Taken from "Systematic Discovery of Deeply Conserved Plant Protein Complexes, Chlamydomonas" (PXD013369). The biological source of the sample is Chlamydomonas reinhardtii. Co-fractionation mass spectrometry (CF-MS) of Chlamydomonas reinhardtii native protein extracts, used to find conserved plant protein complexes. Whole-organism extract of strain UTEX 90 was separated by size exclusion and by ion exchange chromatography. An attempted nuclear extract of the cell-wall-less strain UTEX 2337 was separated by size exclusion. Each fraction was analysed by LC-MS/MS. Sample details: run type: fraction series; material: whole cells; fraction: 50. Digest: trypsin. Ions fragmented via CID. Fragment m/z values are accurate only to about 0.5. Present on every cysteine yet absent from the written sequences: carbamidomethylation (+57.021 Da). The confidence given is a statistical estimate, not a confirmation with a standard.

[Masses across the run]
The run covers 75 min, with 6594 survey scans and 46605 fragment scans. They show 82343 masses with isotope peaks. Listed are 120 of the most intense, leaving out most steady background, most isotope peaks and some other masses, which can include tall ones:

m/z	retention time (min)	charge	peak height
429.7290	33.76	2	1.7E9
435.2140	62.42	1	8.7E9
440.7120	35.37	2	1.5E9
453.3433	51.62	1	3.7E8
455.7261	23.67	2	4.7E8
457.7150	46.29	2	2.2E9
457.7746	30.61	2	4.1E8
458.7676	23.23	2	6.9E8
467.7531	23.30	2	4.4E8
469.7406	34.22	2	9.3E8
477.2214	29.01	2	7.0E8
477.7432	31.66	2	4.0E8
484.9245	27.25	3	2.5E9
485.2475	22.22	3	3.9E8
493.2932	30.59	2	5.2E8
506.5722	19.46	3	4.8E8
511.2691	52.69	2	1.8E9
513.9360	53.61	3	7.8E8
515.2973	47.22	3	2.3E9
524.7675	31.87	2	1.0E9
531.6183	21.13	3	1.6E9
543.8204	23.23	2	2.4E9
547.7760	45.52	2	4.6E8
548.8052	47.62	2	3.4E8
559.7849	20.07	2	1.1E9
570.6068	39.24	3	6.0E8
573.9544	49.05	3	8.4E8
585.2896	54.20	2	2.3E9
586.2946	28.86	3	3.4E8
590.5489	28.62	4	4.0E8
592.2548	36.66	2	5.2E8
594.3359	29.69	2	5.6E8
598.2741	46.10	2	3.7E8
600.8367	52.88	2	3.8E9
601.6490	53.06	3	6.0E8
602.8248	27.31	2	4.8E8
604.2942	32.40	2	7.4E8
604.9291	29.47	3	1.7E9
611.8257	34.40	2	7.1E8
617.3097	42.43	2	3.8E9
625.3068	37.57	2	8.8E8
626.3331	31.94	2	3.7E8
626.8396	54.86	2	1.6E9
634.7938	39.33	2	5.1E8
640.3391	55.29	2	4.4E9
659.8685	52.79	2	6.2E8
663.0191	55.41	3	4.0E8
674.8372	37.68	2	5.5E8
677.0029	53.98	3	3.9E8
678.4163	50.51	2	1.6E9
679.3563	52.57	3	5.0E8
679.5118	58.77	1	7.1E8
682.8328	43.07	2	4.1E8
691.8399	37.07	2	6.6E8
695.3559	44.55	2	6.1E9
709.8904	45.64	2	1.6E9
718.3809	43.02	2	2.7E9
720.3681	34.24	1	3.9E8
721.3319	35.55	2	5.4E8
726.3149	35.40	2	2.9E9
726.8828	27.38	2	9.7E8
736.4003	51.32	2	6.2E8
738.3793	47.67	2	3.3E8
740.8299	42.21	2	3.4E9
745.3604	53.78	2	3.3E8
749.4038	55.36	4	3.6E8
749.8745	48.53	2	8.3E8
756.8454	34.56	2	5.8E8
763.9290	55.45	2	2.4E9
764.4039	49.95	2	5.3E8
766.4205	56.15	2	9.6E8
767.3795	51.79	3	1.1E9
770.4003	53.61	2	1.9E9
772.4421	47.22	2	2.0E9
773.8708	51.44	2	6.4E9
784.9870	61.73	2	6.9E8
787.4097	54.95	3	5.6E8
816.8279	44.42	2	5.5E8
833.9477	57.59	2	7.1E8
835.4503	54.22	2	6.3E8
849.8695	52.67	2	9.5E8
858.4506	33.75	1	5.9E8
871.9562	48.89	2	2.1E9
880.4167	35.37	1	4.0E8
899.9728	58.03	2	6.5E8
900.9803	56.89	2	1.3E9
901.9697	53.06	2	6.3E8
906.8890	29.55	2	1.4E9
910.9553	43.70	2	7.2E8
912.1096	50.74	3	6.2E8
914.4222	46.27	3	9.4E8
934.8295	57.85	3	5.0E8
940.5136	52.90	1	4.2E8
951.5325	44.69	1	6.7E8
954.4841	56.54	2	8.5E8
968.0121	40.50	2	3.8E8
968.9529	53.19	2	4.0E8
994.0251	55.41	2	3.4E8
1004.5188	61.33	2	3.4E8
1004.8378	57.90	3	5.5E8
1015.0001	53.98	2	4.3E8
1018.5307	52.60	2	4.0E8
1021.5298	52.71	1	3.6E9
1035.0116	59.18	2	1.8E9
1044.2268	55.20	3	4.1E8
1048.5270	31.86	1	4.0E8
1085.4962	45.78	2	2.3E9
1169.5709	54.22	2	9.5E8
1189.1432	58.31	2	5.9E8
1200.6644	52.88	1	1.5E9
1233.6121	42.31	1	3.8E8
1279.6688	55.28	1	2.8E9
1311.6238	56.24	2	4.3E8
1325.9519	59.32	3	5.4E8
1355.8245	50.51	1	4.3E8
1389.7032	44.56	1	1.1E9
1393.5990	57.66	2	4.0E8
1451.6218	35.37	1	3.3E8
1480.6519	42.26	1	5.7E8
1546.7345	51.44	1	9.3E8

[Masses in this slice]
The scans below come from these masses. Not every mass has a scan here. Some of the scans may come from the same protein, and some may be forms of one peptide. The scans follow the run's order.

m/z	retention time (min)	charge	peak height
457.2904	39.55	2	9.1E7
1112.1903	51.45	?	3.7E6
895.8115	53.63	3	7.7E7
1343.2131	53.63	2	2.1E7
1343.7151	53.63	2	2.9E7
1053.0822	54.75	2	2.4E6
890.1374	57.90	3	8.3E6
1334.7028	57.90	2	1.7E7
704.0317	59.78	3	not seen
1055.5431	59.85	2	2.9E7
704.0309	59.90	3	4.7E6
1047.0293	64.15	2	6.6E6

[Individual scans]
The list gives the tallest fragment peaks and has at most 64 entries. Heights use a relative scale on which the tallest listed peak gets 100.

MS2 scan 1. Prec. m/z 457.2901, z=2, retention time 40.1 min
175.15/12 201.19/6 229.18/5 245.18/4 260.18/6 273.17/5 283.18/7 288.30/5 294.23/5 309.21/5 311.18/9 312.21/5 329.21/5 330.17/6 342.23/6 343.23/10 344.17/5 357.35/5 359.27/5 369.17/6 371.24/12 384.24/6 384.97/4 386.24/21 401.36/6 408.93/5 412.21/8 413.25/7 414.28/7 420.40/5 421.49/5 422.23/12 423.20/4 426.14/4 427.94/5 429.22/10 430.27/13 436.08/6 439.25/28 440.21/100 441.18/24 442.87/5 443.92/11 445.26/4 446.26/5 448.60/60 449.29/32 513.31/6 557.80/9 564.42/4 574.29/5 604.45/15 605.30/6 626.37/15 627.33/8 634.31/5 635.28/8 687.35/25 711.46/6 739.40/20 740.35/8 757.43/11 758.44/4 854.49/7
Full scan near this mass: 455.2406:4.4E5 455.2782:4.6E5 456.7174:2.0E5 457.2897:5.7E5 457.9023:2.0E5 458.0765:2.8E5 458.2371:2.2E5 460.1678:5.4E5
Sequence: RGWLLLR
Confidence: 0.40
Also possible: RLWGLLR, probability 0.05
Peak annotations, taking the likeliest candidate:
175.15/12[y1] 201.19/6[?] 229.18/5[?] 245.18/4[?] 260.18/6[?] 273.17/5[?] 283.18/7[?] 288.30/5[y2] 294.23/5[?] 309.21/5[?] 311.18/9[?] 312.21/5[?] 329.21/5[?] 330.17/6[?] 342.23/6[?] 343.23/10[?] 344.17/5[?] 357.35/5[?] 359.27/5[?] 369.17/6[?] 371.24/12[?] 384.24/6[y3-NH3] 384.97/4[?] 386.24/21[?] 401.36/6[y3] 408.93/5[?] 412.21/8[?] 413.25/7[?] 414.28/7[?] 420.40/5[?] 421.49/5[?] 422.23/12[?] 423.20/4[?] 426.14/4[?] 427.94/5[?] 429.22/10[?] 430.27/13[?] 436.08/6[?] 439.25/28[?] 440.21/100[?] 441.18/24[?] 442.87/5[?] 443.92/11[?] 445.26/4[?] 446.26/5[?] 448.60/60[prec-H2O++] 449.29/32[?] 513.31/6[b4] 557.80/9[?] 564.42/4[?] 574.29/5[?] 604.45/15[?] 605.30/6[?] 626.37/15[b5] 627.33/8[b5 isotope] 634.31/5[?] 635.28/8[?] 687.35/25[?] 711.46/6[?] 739.40/20[b6] 740.35/8[b6 isotope] 757.43/11[y6] 758.44/4[y6 isotope] 854.49/7[?]

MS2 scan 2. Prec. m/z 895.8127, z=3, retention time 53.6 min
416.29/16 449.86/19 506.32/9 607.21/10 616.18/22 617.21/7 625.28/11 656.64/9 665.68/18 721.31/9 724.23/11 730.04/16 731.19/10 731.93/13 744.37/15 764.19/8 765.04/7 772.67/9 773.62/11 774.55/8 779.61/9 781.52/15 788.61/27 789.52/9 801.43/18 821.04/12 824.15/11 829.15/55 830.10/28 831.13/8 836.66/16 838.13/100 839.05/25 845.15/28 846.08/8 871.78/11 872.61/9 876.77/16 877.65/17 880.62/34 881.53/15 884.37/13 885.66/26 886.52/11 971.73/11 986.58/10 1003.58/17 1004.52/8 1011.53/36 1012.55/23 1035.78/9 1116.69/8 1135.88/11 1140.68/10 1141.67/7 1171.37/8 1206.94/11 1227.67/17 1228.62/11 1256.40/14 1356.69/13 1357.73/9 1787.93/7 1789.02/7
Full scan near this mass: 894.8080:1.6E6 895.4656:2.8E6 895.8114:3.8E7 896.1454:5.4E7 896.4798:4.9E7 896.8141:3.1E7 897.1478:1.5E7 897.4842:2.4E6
Sequence: QSLHDPLLVLNVESELPGGAAEAAVR
Confidence: 0.99
Also possible: none in contention
Peak annotations:
416.29/16[y4] 449.86/19[y10++] 506.32/9[y11++] 607.21/10[?] 616.18/22[b11++ or y6] 617.21/7[?] 625.28/11[?] 656.64/9[?] 665.68/18[b12++] 721.31/9[?] 724.23/11[?] 730.04/16[b13++] 731.19/10[?] 731.93/13[?] 744.37/15[y8] 764.19/8[?] 765.04/7[?] 772.67/9[?] 773.62/11[b14++] 774.55/8[?] 779.61/9[?] 781.52/15[?] 788.61/27[?] 789.52/9[?] 801.43/18[y9] 821.04/12[?] 824.15/11[y24+++] 829.15/55[b15-H2O++] 830.10/28[?] 831.13/8[?] 836.66/16[?] 838.13/100[b15++] 839.05/25[?] 845.15/28[?] 846.08/8[?] 871.78/11[?] 872.61/9[?] 876.77/16[?] 877.65/17[?] 880.62/34[?] 881.53/15[?] 884.37/13[?] 885.66/26[b16-H2O++] 886.52/11[?] 971.73/11[b18++] 986.58/10[b9-NH3] 1003.58/17[b9] 1004.52/8[?] 1011.53/36[y11] 1012.55/23[y11 isotope] 1035.78/9[b20++] 1116.69/8[b10] 1135.88/11[b22++] 1140.68/10[y12] 1141.67/7[y12 isotope] 1171.37/8[b23++] 1206.94/11[b24++] 1227.67/17[y13] 1228.62/11[y13 isotope] 1256.40/14[b25++] 1356.69/13[y14] 1357.73/9[y14 isotope] 1787.93/7[b16] 1789.02/7[b16 isotope]

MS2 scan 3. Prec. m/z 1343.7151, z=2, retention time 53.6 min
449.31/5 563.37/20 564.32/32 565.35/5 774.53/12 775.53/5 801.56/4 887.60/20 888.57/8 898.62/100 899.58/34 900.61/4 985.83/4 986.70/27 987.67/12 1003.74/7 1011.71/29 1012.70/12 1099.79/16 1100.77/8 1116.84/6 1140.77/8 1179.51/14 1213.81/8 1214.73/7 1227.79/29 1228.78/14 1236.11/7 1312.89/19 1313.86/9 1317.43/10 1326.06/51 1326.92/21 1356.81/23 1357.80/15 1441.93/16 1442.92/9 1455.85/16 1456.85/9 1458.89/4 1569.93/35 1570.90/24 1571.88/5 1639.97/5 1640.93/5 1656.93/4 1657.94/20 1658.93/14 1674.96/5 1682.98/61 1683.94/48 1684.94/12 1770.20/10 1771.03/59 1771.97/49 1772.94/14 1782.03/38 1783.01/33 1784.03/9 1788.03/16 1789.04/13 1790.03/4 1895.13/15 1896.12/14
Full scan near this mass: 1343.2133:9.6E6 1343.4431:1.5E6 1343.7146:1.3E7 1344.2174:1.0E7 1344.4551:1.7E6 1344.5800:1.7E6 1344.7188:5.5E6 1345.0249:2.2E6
Sequence: QSLHDPLLVLNVESELPGGAAEAAVR at M+1
Confidence: 0.98
Also possible: none in contention
Peak annotations:
449.31/5[b4-NH3] 563.37/20[b5-H2O] 564.32/32[b5-NH3] 565.35/5[b5-NH3 isotope] 774.53/12[b7-NH3] 775.53/5[b7-NH3 isotope] 801.56/4[y9] 887.60/20[b8-NH3] 888.57/8[b8-NH3 isotope] 898.62/100[y10] 899.58/34[y10 isotope] 900.61/4[?] 985.83/4[b9-H2O] 986.70/27[b9-NH3] 987.67/12[b9-NH3 isotope] 1003.74/7[b9] 1011.71/29[y11] 1012.70/12[y11 isotope] 1099.79/16[b10-NH3] 1100.77/8[b10-NH3 isotope] 1116.84/6[b10] 1140.77/8[y12] 1179.51/14[y23++] 1213.81/8[b11-NH3] 1214.73/7[b11-NH3 isotope] 1227.79/29[y13] 1228.78/14[y13 isotope] 1236.11/7[y24++] 1312.89/19[b12-NH3] 1313.86/9[b12-NH3 isotope] 1317.43/10[?] 1326.06/51[?] 1326.92/21[?] 1356.81/23[y14] 1357.80/15[y14 isotope] 1441.93/16[b13-NH3] 1442.92/9[b13-NH3 isotope] 1455.85/16[y15] 1456.85/9[y15 isotope] 1458.89/4[b13] 1569.93/35[y16] 1570.90/24[y16 isotope] 1571.88/5[?] 1639.97/5[?] 1640.93/5[?] 1656.93/4[b15-H2O] 1657.94/20[b15-NH3] 1658.93/14[b15-NH3 isotope] 1674.96/5[b15] 1682.98/61[y17] 1683.94/48[y17 isotope] 1684.94/12[?] 1770.20/10[?] 1771.03/59[b16-NH3] 1771.97/49[b16-NH3 isotope] 1772.94/14[?] 1782.03/38[y18] 1783.01/33[y18 isotope] 1784.03/9[?] 1788.03/16[b16] 1789.04/13[b16 isotope] 1790.03/4[?] 1895.13/15[y19] 1896.12/14[y19 isotope]

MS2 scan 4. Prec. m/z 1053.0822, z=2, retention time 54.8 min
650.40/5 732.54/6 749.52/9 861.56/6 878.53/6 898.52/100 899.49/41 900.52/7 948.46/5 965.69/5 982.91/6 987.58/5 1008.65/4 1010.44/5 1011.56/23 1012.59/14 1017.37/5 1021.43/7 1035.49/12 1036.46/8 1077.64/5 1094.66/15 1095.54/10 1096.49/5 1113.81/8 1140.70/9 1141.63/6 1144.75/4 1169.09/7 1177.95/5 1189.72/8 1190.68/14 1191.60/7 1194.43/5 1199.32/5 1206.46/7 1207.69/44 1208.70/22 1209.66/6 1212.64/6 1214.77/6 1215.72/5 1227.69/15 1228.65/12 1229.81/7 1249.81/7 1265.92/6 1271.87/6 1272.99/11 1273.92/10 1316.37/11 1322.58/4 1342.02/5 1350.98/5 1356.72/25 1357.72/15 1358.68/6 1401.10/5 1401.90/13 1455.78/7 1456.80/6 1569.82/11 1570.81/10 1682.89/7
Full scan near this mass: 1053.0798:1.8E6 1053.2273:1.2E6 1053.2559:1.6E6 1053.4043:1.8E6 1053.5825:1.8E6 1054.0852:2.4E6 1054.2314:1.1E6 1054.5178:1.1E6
Against scan 2, the neutral mass is about 580.27 Da lighter. The peaks in common include scan 2's y11, y12, y13 and y14. Shifted by that mass: that scan's b16 to 1207.69 (b11 here).
Sequence: PLLVLNVESELPGGAAEAAVR
Confidence: 0.90
Also possible: none in contention
Peak annotations:
650.40/5[b6] 732.54/6[b7-NH3] 749.52/9[b7] 861.56/6[b8-NH3] 878.53/6[b8] 898.52/100[y10] 899.49/41[y10 isotope] 900.52/7[?] 948.46/5[?] 965.69/5[b9] 982.91/6[?] 987.58/5[?] 1008.65/4[?] 1010.44/5[?] 1011.56/23[y11] 1012.59/14[y11 isotope] 1017.37/5[?] 1021.43/7[?] 1035.49/12[?] 1036.46/8[?] 1077.64/5[b10-NH3] 1094.66/15[b10] 1095.54/10[b10 isotope] 1096.49/5[?] 1113.81/8[?] 1140.70/9[y12] 1141.63/6[y12 isotope] 1144.75/4[?] 1169.09/7[?] 1177.95/5[?] 1189.72/8[b11-H2O] 1190.68/14[b11-NH3] 1191.60/7[b11-NH3 isotope] 1194.43/5[?] 1199.32/5[?] 1206.46/7[?] 1207.69/44[b11] 1208.70/22[b11 isotope] 1209.66/6[?] 1212.64/6[?] 1214.77/6[?] 1215.72/5[?] 1227.69/15[y13] 1228.65/12[y13 isotope] 1229.81/7[?] 1249.81/7[?] 1265.92/6[?] 1271.87/6[?] 1272.99/11[?] 1273.92/10[?] 1316.37/11[?] 1322.58/4[?] 1342.02/5[?] 1350.98/5[?] 1356.72/25[y14] 1357.72/15[y14 isotope] 1358.68/6[?] 1401.10/5[?] 1401.90/13[?] 1455.78/7[y15] 1456.80/6[y15 isotope] 1569.82/11[y16] 1570.81/10[y16 isotope] 1682.89/7[y17]

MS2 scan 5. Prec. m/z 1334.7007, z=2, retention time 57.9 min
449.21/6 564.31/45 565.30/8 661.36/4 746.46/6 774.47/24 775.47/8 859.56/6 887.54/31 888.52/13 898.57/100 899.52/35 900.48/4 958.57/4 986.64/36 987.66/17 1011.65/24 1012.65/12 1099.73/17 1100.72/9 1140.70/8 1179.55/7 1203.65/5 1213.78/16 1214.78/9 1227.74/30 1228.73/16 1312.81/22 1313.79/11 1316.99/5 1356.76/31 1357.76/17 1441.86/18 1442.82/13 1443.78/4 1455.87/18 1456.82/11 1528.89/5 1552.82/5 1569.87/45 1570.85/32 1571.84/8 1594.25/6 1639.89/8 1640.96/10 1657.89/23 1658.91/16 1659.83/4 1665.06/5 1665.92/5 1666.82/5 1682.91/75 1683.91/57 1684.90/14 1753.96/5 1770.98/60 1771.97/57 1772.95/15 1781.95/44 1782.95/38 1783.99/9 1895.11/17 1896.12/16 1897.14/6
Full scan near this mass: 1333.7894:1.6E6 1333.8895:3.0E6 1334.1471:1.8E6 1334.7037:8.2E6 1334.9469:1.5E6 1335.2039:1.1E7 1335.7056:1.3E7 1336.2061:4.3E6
Compared with scan 2, this peptide measures about 17.03 Da lighter. Shared peaks include scan 2's y11, y12, y13 and y14. Shifted by that mass: that scan's b9 to 986.64, b10 to 1099.73, b16 to 1770.98.
Sequence: [Gln->pyro-Glu]-QSLHDPLLVLNVESELPGGAAEAAVR
Confidence: 0.99
Also possible: none in contention
Peak annotations:
449.21/6[b4] 564.31/45[b5] 565.30/8[b5 isotope] 661.36/4[b6] 746.46/6[a7] 774.47/24[b7] 775.47/8[b7 isotope] 859.56/6[a8] 887.54/31[b8] 888.52/13[b8 isotope] 898.57/100[y10] 899.52/35[y10 isotope] 900.48/4[?] 958.57/4[a9] 986.64/36[b9] 987.66/17[b9 isotope] 1011.65/24[y11] 1012.65/12[y11 isotope] 1099.73/17[b10] 1100.72/9[b10 isotope] 1140.70/8[y12] 1179.55/7[?] 1203.65/5[?] 1213.78/16[b11] 1214.78/9[b11 isotope] 1227.74/30[y13] 1228.73/16[y13 isotope] 1312.81/22[b12] 1313.79/11[b12 isotope] 1316.99/5[?] 1356.76/31[y14] 1357.76/17[y14 isotope] 1441.86/18[b13] 1442.82/13[b13 isotope] 1443.78/4[?] 1455.87/18[y15] 1456.82/11[y15 isotope] 1528.89/5[b14] 1552.82/5[y16-NH3] 1569.87/45[y16] 1570.85/32[y16 isotope] 1571.84/8[?] 1594.25/6[?] 1639.89/8[b15-H2O] 1640.96/10[b15-NH3] 1657.89/23[b15] 1658.91/16[b15 isotope] 1659.83/4[?] 1665.06/5[y17-H2O] 1665.92/5[?] 1666.82/5[?] 1682.91/75[y17] 1683.91/57[y17 isotope] 1684.90/14[?] 1753.96/5[b16-NH3] 1770.98/60[b16] 1771.97/57[b16 isotope] 1772.95/15[?] 1781.95/44[y18] 1782.95/38[y18 isotope] 1783.99/9[?] 1895.11/17[y19] 1896.12/16[y19 isotope] 1897.14/6[?]

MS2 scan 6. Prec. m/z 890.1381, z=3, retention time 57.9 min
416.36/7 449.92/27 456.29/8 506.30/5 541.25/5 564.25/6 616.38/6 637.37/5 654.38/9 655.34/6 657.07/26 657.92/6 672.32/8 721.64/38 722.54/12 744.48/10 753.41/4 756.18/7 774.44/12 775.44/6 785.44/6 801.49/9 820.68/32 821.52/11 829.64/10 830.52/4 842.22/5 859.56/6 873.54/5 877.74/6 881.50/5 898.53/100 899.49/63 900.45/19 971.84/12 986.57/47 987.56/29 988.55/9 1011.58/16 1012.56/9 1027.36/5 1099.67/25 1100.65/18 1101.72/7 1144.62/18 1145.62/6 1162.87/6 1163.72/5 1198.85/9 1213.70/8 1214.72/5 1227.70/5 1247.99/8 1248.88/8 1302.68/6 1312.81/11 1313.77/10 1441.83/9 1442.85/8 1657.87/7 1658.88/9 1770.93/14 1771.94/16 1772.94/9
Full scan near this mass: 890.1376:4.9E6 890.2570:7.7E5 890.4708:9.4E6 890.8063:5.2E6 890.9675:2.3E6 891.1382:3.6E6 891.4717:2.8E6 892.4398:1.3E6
Same neutral mass as scan 5, in a different charge state and at about the same time. Recurring here: scan 5's b11, b12, b13, b15, b16, y10, y11 and y13.
Sequence: [Gln->pyro-Glu]-QSLHDPLLVLNVESELPGGAAEAAVR
Confidence: 0.99
Also possible: none in contention
Peak annotations:
416.36/7[y4] 449.92/27[y10++] 456.29/8[?] 506.30/5[y11++] 541.25/5[?] 564.25/6[b5] 616.38/6[y6] 637.37/5[?] 654.38/9[?] 655.34/6[?] 657.07/26[b12++] 657.92/6[?] 672.32/8[?] 721.64/38[b13++] 722.54/12[?] 744.48/10[y8] 753.41/4[?] 756.18/7[?] 774.44/12[b7] 775.44/6[b7 isotope] 785.44/6[y16++] 801.49/9[y9] 820.68/32[b15-H2O++] 821.52/11[?] 829.64/10[b15++] 830.52/4[?] 842.22/5[y17++] 859.56/6[a8] 873.54/5[?] 877.74/6[?] 881.50/5[y10-NH3] 898.53/100[y10] 899.49/63[y10 isotope] 900.45/19[?] 971.84/12[?] 986.57/47[b9] 987.56/29[b9 isotope] 988.55/9[?] 1011.58/16[y11] 1012.56/9[y11 isotope] 1027.36/5[b20++] 1099.67/25[b10] 1100.65/18[b10 isotope] 1101.72/7[?] 1144.62/18[?] 1145.62/6[?] 1162.87/6[b23++] 1163.72/5[?] 1198.85/9[?] 1213.70/8[b11] 1214.72/5[b11 isotope] 1227.70/5[y13] 1247.99/8[b25++] 1248.88/8[?] 1302.68/6[?] 1312.81/11[b12] 1313.77/10[b12 isotope] 1441.83/9[b13] 1442.85/8[b13 isotope] 1657.87/7[b15] 1658.88/9[b15 isotope] 1770.93/14[b16] 1771.94/16[b16 isotope] 1772.94/9[?]

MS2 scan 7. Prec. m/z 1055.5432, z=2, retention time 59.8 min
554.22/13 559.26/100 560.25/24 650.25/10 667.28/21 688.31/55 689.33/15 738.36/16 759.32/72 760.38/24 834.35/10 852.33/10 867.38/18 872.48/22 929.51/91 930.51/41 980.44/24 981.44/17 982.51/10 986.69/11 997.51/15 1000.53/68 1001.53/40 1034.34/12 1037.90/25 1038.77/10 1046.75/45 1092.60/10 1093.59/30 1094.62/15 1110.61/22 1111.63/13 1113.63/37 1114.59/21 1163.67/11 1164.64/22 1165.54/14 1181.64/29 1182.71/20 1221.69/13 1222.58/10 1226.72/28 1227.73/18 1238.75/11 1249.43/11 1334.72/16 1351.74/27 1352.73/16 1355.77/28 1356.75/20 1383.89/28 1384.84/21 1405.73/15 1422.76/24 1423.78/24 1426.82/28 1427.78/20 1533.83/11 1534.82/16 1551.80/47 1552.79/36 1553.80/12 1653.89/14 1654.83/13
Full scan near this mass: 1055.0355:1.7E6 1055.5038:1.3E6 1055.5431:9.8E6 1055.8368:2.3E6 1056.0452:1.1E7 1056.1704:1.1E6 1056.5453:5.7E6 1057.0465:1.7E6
Sequence: QEGAAGGLAELLAGLAEPAESR
Confidence: 0.99
Also possible: none in contention
Peak annotations:
554.22/13[b7-NH3] 559.26/100[y5] 560.25/24[y5 isotope] 650.25/10[?] 667.28/21[b8-NH3] 688.31/55[y6] 689.33/15[y6 isotope] 738.36/16[b9-NH3] 759.32/72[y7] 760.38/24[y7 isotope] 834.35/10[?] 852.33/10[?] 867.38/18[b10-NH3] 872.48/22[y8] 929.51/91[y9] 930.51/41[y9 isotope] 980.44/24[b11-NH3] 981.44/17[b11-NH3 isotope] 982.51/10[?] 986.69/11[?] 997.51/15[b11] 1000.53/68[y10] 1001.53/40[y10 isotope] 1034.34/12[?] 1037.90/25[?] 1038.77/10[?] 1046.75/45[prec-H2O++] 1092.60/10[b12-H2O] 1093.59/30[b12-NH3] 1094.62/15[b12-NH3 isotope] 1110.61/22[b12] 1111.63/13[b12 isotope] 1113.63/37[y11] 1114.59/21[y11 isotope] 1163.67/11[b13-H2O] 1164.64/22[b13-NH3] 1165.54/14[b13-NH3 isotope] 1181.64/29[b13] 1182.71/20[b13 isotope] 1221.69/13[b14-NH3] 1222.58/10[b14-NH3 isotope] 1226.72/28[y12] 1227.73/18[y12 isotope] 1238.75/11[b14] 1249.43/11[?] 1334.72/16[b15-NH3] 1351.74/27[b15] 1352.73/16[b15 isotope] 1355.77/28[y13] 1356.75/20[y13 isotope] 1383.89/28[?] 1384.84/21[?] 1405.73/15[b16-NH3] 1422.76/24[b16] 1423.78/24[b16 isotope] 1426.82/28[y14] 1427.78/20[y14 isotope] 1533.83/11[b17-H2O] 1534.82/16[b17-NH3] 1551.80/47[b17] 1552.79/36[b17 isotope] 1553.80/12[?] 1653.89/14[y17] 1654.83/13[y17 isotope]

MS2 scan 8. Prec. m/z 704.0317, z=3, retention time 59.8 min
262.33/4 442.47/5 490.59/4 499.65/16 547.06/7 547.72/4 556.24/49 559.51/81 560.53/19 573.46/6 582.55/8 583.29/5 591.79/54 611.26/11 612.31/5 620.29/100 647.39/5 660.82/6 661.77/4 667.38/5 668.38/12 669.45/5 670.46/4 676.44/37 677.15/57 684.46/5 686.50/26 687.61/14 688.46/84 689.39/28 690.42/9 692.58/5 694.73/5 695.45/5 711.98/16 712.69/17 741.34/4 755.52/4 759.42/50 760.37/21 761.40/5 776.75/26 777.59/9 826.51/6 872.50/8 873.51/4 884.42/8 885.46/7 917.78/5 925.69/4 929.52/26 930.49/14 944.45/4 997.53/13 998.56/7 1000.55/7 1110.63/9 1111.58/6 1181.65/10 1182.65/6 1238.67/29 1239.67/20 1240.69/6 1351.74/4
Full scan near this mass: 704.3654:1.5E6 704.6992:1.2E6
The same neutral mass as scan 7, at another charge and at about the same time. The peaks in common include scan 7's b14, b15, y5, y6, y7, y8, y9 and y10.
Sequence: QEGAAGGLAELLAGLAEPAESR
Confidence: 0.99
Also possible: none in contention
Peak annotations:
262.33/4[y2] 442.47/5[?] 490.59/4[?] 499.65/16[b11++] 547.06/7[?] 547.72/4[?] 556.24/49[b12++] 559.51/81[y5] 560.53/19[y5 isotope] 573.46/6[?] 582.55/8[b13-H2O++] 583.29/5[?] 591.79/54[b13++] 611.26/11[?] 612.31/5[?] 620.29/100[b14++] 647.39/5[?] 660.82/6[?] 661.77/4[?] 667.38/5[?] 668.38/12[?] 669.45/5[?] 670.46/4[?] 676.44/37[b15++] 677.15/57[?] 684.46/5[b8] 686.50/26[?] 687.61/14[?] 688.46/84[y6] 689.39/28[y6 isotope] 690.42/9[?] 692.58/5[?] 694.73/5[?] 695.45/5[?] 711.98/16[b16++] 712.69/17[?] 741.34/4[y7-H2O] 755.52/4[b9] 759.42/50[y7] 760.37/21[y7 isotope] 761.40/5[?] 776.75/26[b17++] 777.59/9[?] 826.51/6[?] 872.50/8[y8] 873.51/4[y8 isotope] 884.42/8[b10] 885.46/7[?] 917.78/5[?] 925.69/4[?] 929.52/26[y9] 930.49/14[y9 isotope] 944.45/4[?] 997.53/13[b11] 998.56/7[b11 isotope] 1000.55/7[y10] 1110.63/9[b12] 1111.58/6[b12 isotope] 1181.65/10[b13] 1182.65/6[b13 isotope] 1238.67/29[b14] 1239.67/20[b14 isotope] 1240.69/6[?] 1351.74/4[b15]

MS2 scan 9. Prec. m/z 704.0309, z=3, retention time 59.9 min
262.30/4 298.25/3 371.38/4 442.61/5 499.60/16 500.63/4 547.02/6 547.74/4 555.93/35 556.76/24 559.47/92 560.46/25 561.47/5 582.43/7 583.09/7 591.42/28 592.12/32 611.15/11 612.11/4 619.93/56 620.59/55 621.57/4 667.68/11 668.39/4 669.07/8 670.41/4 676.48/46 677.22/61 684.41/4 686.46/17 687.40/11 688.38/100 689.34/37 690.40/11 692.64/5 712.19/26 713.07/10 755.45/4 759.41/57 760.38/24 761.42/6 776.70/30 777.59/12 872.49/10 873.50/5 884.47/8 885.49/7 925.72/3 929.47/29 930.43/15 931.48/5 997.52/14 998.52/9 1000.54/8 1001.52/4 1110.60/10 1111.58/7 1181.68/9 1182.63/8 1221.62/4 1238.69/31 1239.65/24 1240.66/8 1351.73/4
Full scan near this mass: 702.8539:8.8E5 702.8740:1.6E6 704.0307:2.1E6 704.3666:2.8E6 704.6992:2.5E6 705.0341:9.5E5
The same neutral mass as scan 7, at another charge and at about the same time. The peaks in common include scan 7's b14, b15, y5, y6, y7, y8, y9 and y10.
Sequence: QEGAAGGLAELLAGLAEPAESR
Confidence: 0.99
Also possible: none in contention
Peak annotations:
262.30/4[y2] 298.25/3[?] 371.38/4[?] 442.61/5[?] 499.60/16[b11++] 500.63/4[?] 547.02/6[b12-H2O++] 547.74/4[?] 555.93/35[b12++] 556.76/24[?] 559.47/92[y5] 560.46/25[y5 isotope] 561.47/5[?] 582.43/7[b13-H2O++] 583.09/7[?] 591.42/28[b13++] 592.12/32[?] 611.15/11[b14-H2O++] 612.11/4[?] 619.93/56[b14++] 620.59/55[?] 621.57/4[?] 667.68/11[b15-H2O++] 668.39/4[?] 669.07/8[?] 670.41/4[y6-H2O] 676.48/46[b15++] 677.22/61[?] 684.41/4[b8] 686.46/17[?] 687.40/11[?] 688.38/100[y6] 689.34/37[y6 isotope] 690.40/11[?] 692.64/5[?] 712.19/26[b16++] 713.07/10[?] 755.45/4[b9] 759.41/57[y7] 760.38/24[y7 isotope] 761.42/6[?] 776.70/30[b17++] 777.59/12[?] 872.49/10[y8] 873.50/5[y8 isotope] 884.47/8[b10] 885.49/7[?] 925.72/3[?] 929.47/29[y9] 930.43/15[y9 isotope] 931.48/5[?] 997.52/14[b11] 998.52/9[b11 isotope] 1000.54/8[y10] 1001.52/4[y10 isotope] 1110.60/10[b12] 1111.58/7[b12 isotope] 1181.68/9[b13] 1182.63/8[b13 isotope] 1221.62/4[b14-NH3] 1238.69/31[b14] 1239.65/24[b14 isotope] 1240.66/8[?] 1351.73/4[b15]

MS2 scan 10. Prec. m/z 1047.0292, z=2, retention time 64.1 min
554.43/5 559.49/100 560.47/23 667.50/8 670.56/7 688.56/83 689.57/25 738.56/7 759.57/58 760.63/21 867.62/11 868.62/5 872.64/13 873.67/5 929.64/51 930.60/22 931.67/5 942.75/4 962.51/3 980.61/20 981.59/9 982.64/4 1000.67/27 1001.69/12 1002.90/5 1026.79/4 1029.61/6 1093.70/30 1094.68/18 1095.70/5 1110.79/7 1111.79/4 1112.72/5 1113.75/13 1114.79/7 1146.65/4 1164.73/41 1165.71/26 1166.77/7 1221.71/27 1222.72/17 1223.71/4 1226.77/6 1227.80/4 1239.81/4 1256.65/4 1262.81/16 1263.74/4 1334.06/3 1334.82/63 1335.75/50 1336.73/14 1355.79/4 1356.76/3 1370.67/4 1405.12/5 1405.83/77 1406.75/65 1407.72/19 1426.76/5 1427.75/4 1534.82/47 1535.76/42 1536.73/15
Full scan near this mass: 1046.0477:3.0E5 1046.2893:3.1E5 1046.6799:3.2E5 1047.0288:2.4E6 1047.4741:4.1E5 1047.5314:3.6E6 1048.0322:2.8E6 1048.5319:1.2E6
Against scan 9, this peptide measures about 17.03 Da lighter. The peaks in common include scan 9's y5, y6, y7, y8, y9 and y10. Moved by the same mass: that scan's b8 to 667.50, b9 to 738.56, b10 to 867.62, b11 to 980.61, b12 to 1093.70.
Sequence: [Gln->pyro-Glu]-QEGAAGGLAELLAGLAEPAESR
Confidence: 0.99
Also possible: none in contention
Peak annotations:
554.43/5[b7] 559.49/100[y5] 560.47/23[y5 isotope] 667.50/8[b8] 670.56/7[?] 688.56/83[y6] 689.57/25[y6 isotope] 738.56/7[b9] 759.57/58[y7] 760.63/21[y7 isotope] 867.62/11[b10] 868.62/5[b10 isotope] 872.64/13[y8] 873.67/5[y8 isotope] 929.64/51[y9] 930.60/22[y9 isotope] 931.67/5[?] 942.75/4[?] 962.51/3[b11-H2O] 980.61/20[b11] 981.59/9[b11 isotope] 982.64/4[?] 1000.67/27[y10] 1001.69/12[y10 isotope] 1002.90/5[?] 1026.79/4[?] 1029.61/6[?] 1093.70/30[b12] 1094.68/18[b12 isotope] 1095.70/5[?] 1110.79/7[?] 1111.79/4[?] 1112.72/5[?] 1113.75/13[y11] 1114.79/7[y11 isotope] 1146.65/4[b13-H2O] 1164.73/41[b13] 1165.71/26[b13 isotope] 1166.77/7[?] 1221.71/27[b14] 1222.72/17[b14 isotope] 1223.71/4[?] 1226.77/6[y12] 1227.80/4[y12 isotope] 1239.81/4[?] 1256.65/4[?] 1262.81/16[?] 1263.74/4[?] 1334.06/3[?] 1334.82/63[b15] 1335.75/50[b15 isotope] 1336.73/14[?] 1355.79/4[y13] 1356.76/3[y13 isotope] 1370.67/4[?] 1405.12/5[?] 1405.83/77[b16] 1406.75/65[b16 isotope] 1407.72/19[?] 1426.76/5[y14] 1427.75/4[y14 isotope] 1534.82/47[b17] 1535.76/42[b17 isotope] 1536.73/15[?]

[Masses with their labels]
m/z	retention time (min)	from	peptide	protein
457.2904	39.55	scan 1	RGWLLLR (only a guess)	phosphoglucomutase (alpha-D-glucose-1,6-bisphosphate-dependent) (A0A2K3DV69), if the peptide is right
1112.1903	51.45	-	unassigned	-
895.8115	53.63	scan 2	QSLHDPLLVLNVESELPGGAAEAAVR	phosphoglucomutase (alpha-D-glucose-1,6-bisphosphate-dependent) (A0A2K3DV69)
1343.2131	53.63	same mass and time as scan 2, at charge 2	QSLHDPLLVLNVESELPGGAAEAAVR	phosphoglucomutase (alpha-D-glucose-1,6-bisphosphate-dependent) (A0A2K3DV69)
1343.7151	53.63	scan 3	QSLHDPLLVLNVESELPGGAAEAAVR at M+1	phosphoglucomutase (alpha-D-glucose-1,6-bisphosphate-dependent) (A0A2K3DV69)
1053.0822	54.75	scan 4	PLLVLNVESELPGGAAEAAVR	phosphoglucomutase (alpha-D-glucose-1,6-bisphosphate-dependent) (A0A2K3DV69)
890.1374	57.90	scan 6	[Gln->pyro-Glu]-QSLHDPLLVLNVESELPGGAAEAAVR	phosphoglucomutase (alpha-D-glucose-1,6-bisphosphate-dependent) (A0A2K3DV69)
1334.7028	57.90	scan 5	[Gln->pyro-Glu]-QSLHDPLLVLNVESELPGGAAEAAVR	phosphoglucomutase (alpha-D-glucose-1,6-bisphosphate-dependent) (A0A2K3DV69)
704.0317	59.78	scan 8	QEGAAGGLAELLAGLAEPAESR	phosphoglucomutase (alpha-D-glucose-1,6-bisphosphate-dependent) (A0A2K3DV69)
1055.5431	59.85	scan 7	QEGAAGGLAELLAGLAEPAESR	phosphoglucomutase (alpha-D-glucose-1,6-bisphosphate-dependent) (A0A2K3DV69)
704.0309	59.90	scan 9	QEGAAGGLAELLAGLAEPAESR	phosphoglucomutase (alpha-D-glucose-1,6-bisphosphate-dependent) (A0A2K3DV69)
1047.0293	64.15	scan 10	[Gln->pyro-Glu]-QEGAAGGLAELLAGLAEPAESR	phosphoglucomutase (alpha-D-glucose-1,6-bisphosphate-dependent) (A0A2K3DV69)

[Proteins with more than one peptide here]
- Scans 2, 3, 4, 5, 6, 7, 8, 9 and 10: 3 peptides of phosphoglucomutase (alpha-D-glucose-1,6-bisphosphate-dependent) (CHLRE_03g144707v5, A0A2K3DV69). These scans cover residues 571-592 and 676-701 of its 745 residues. Scan 1 may belong here too.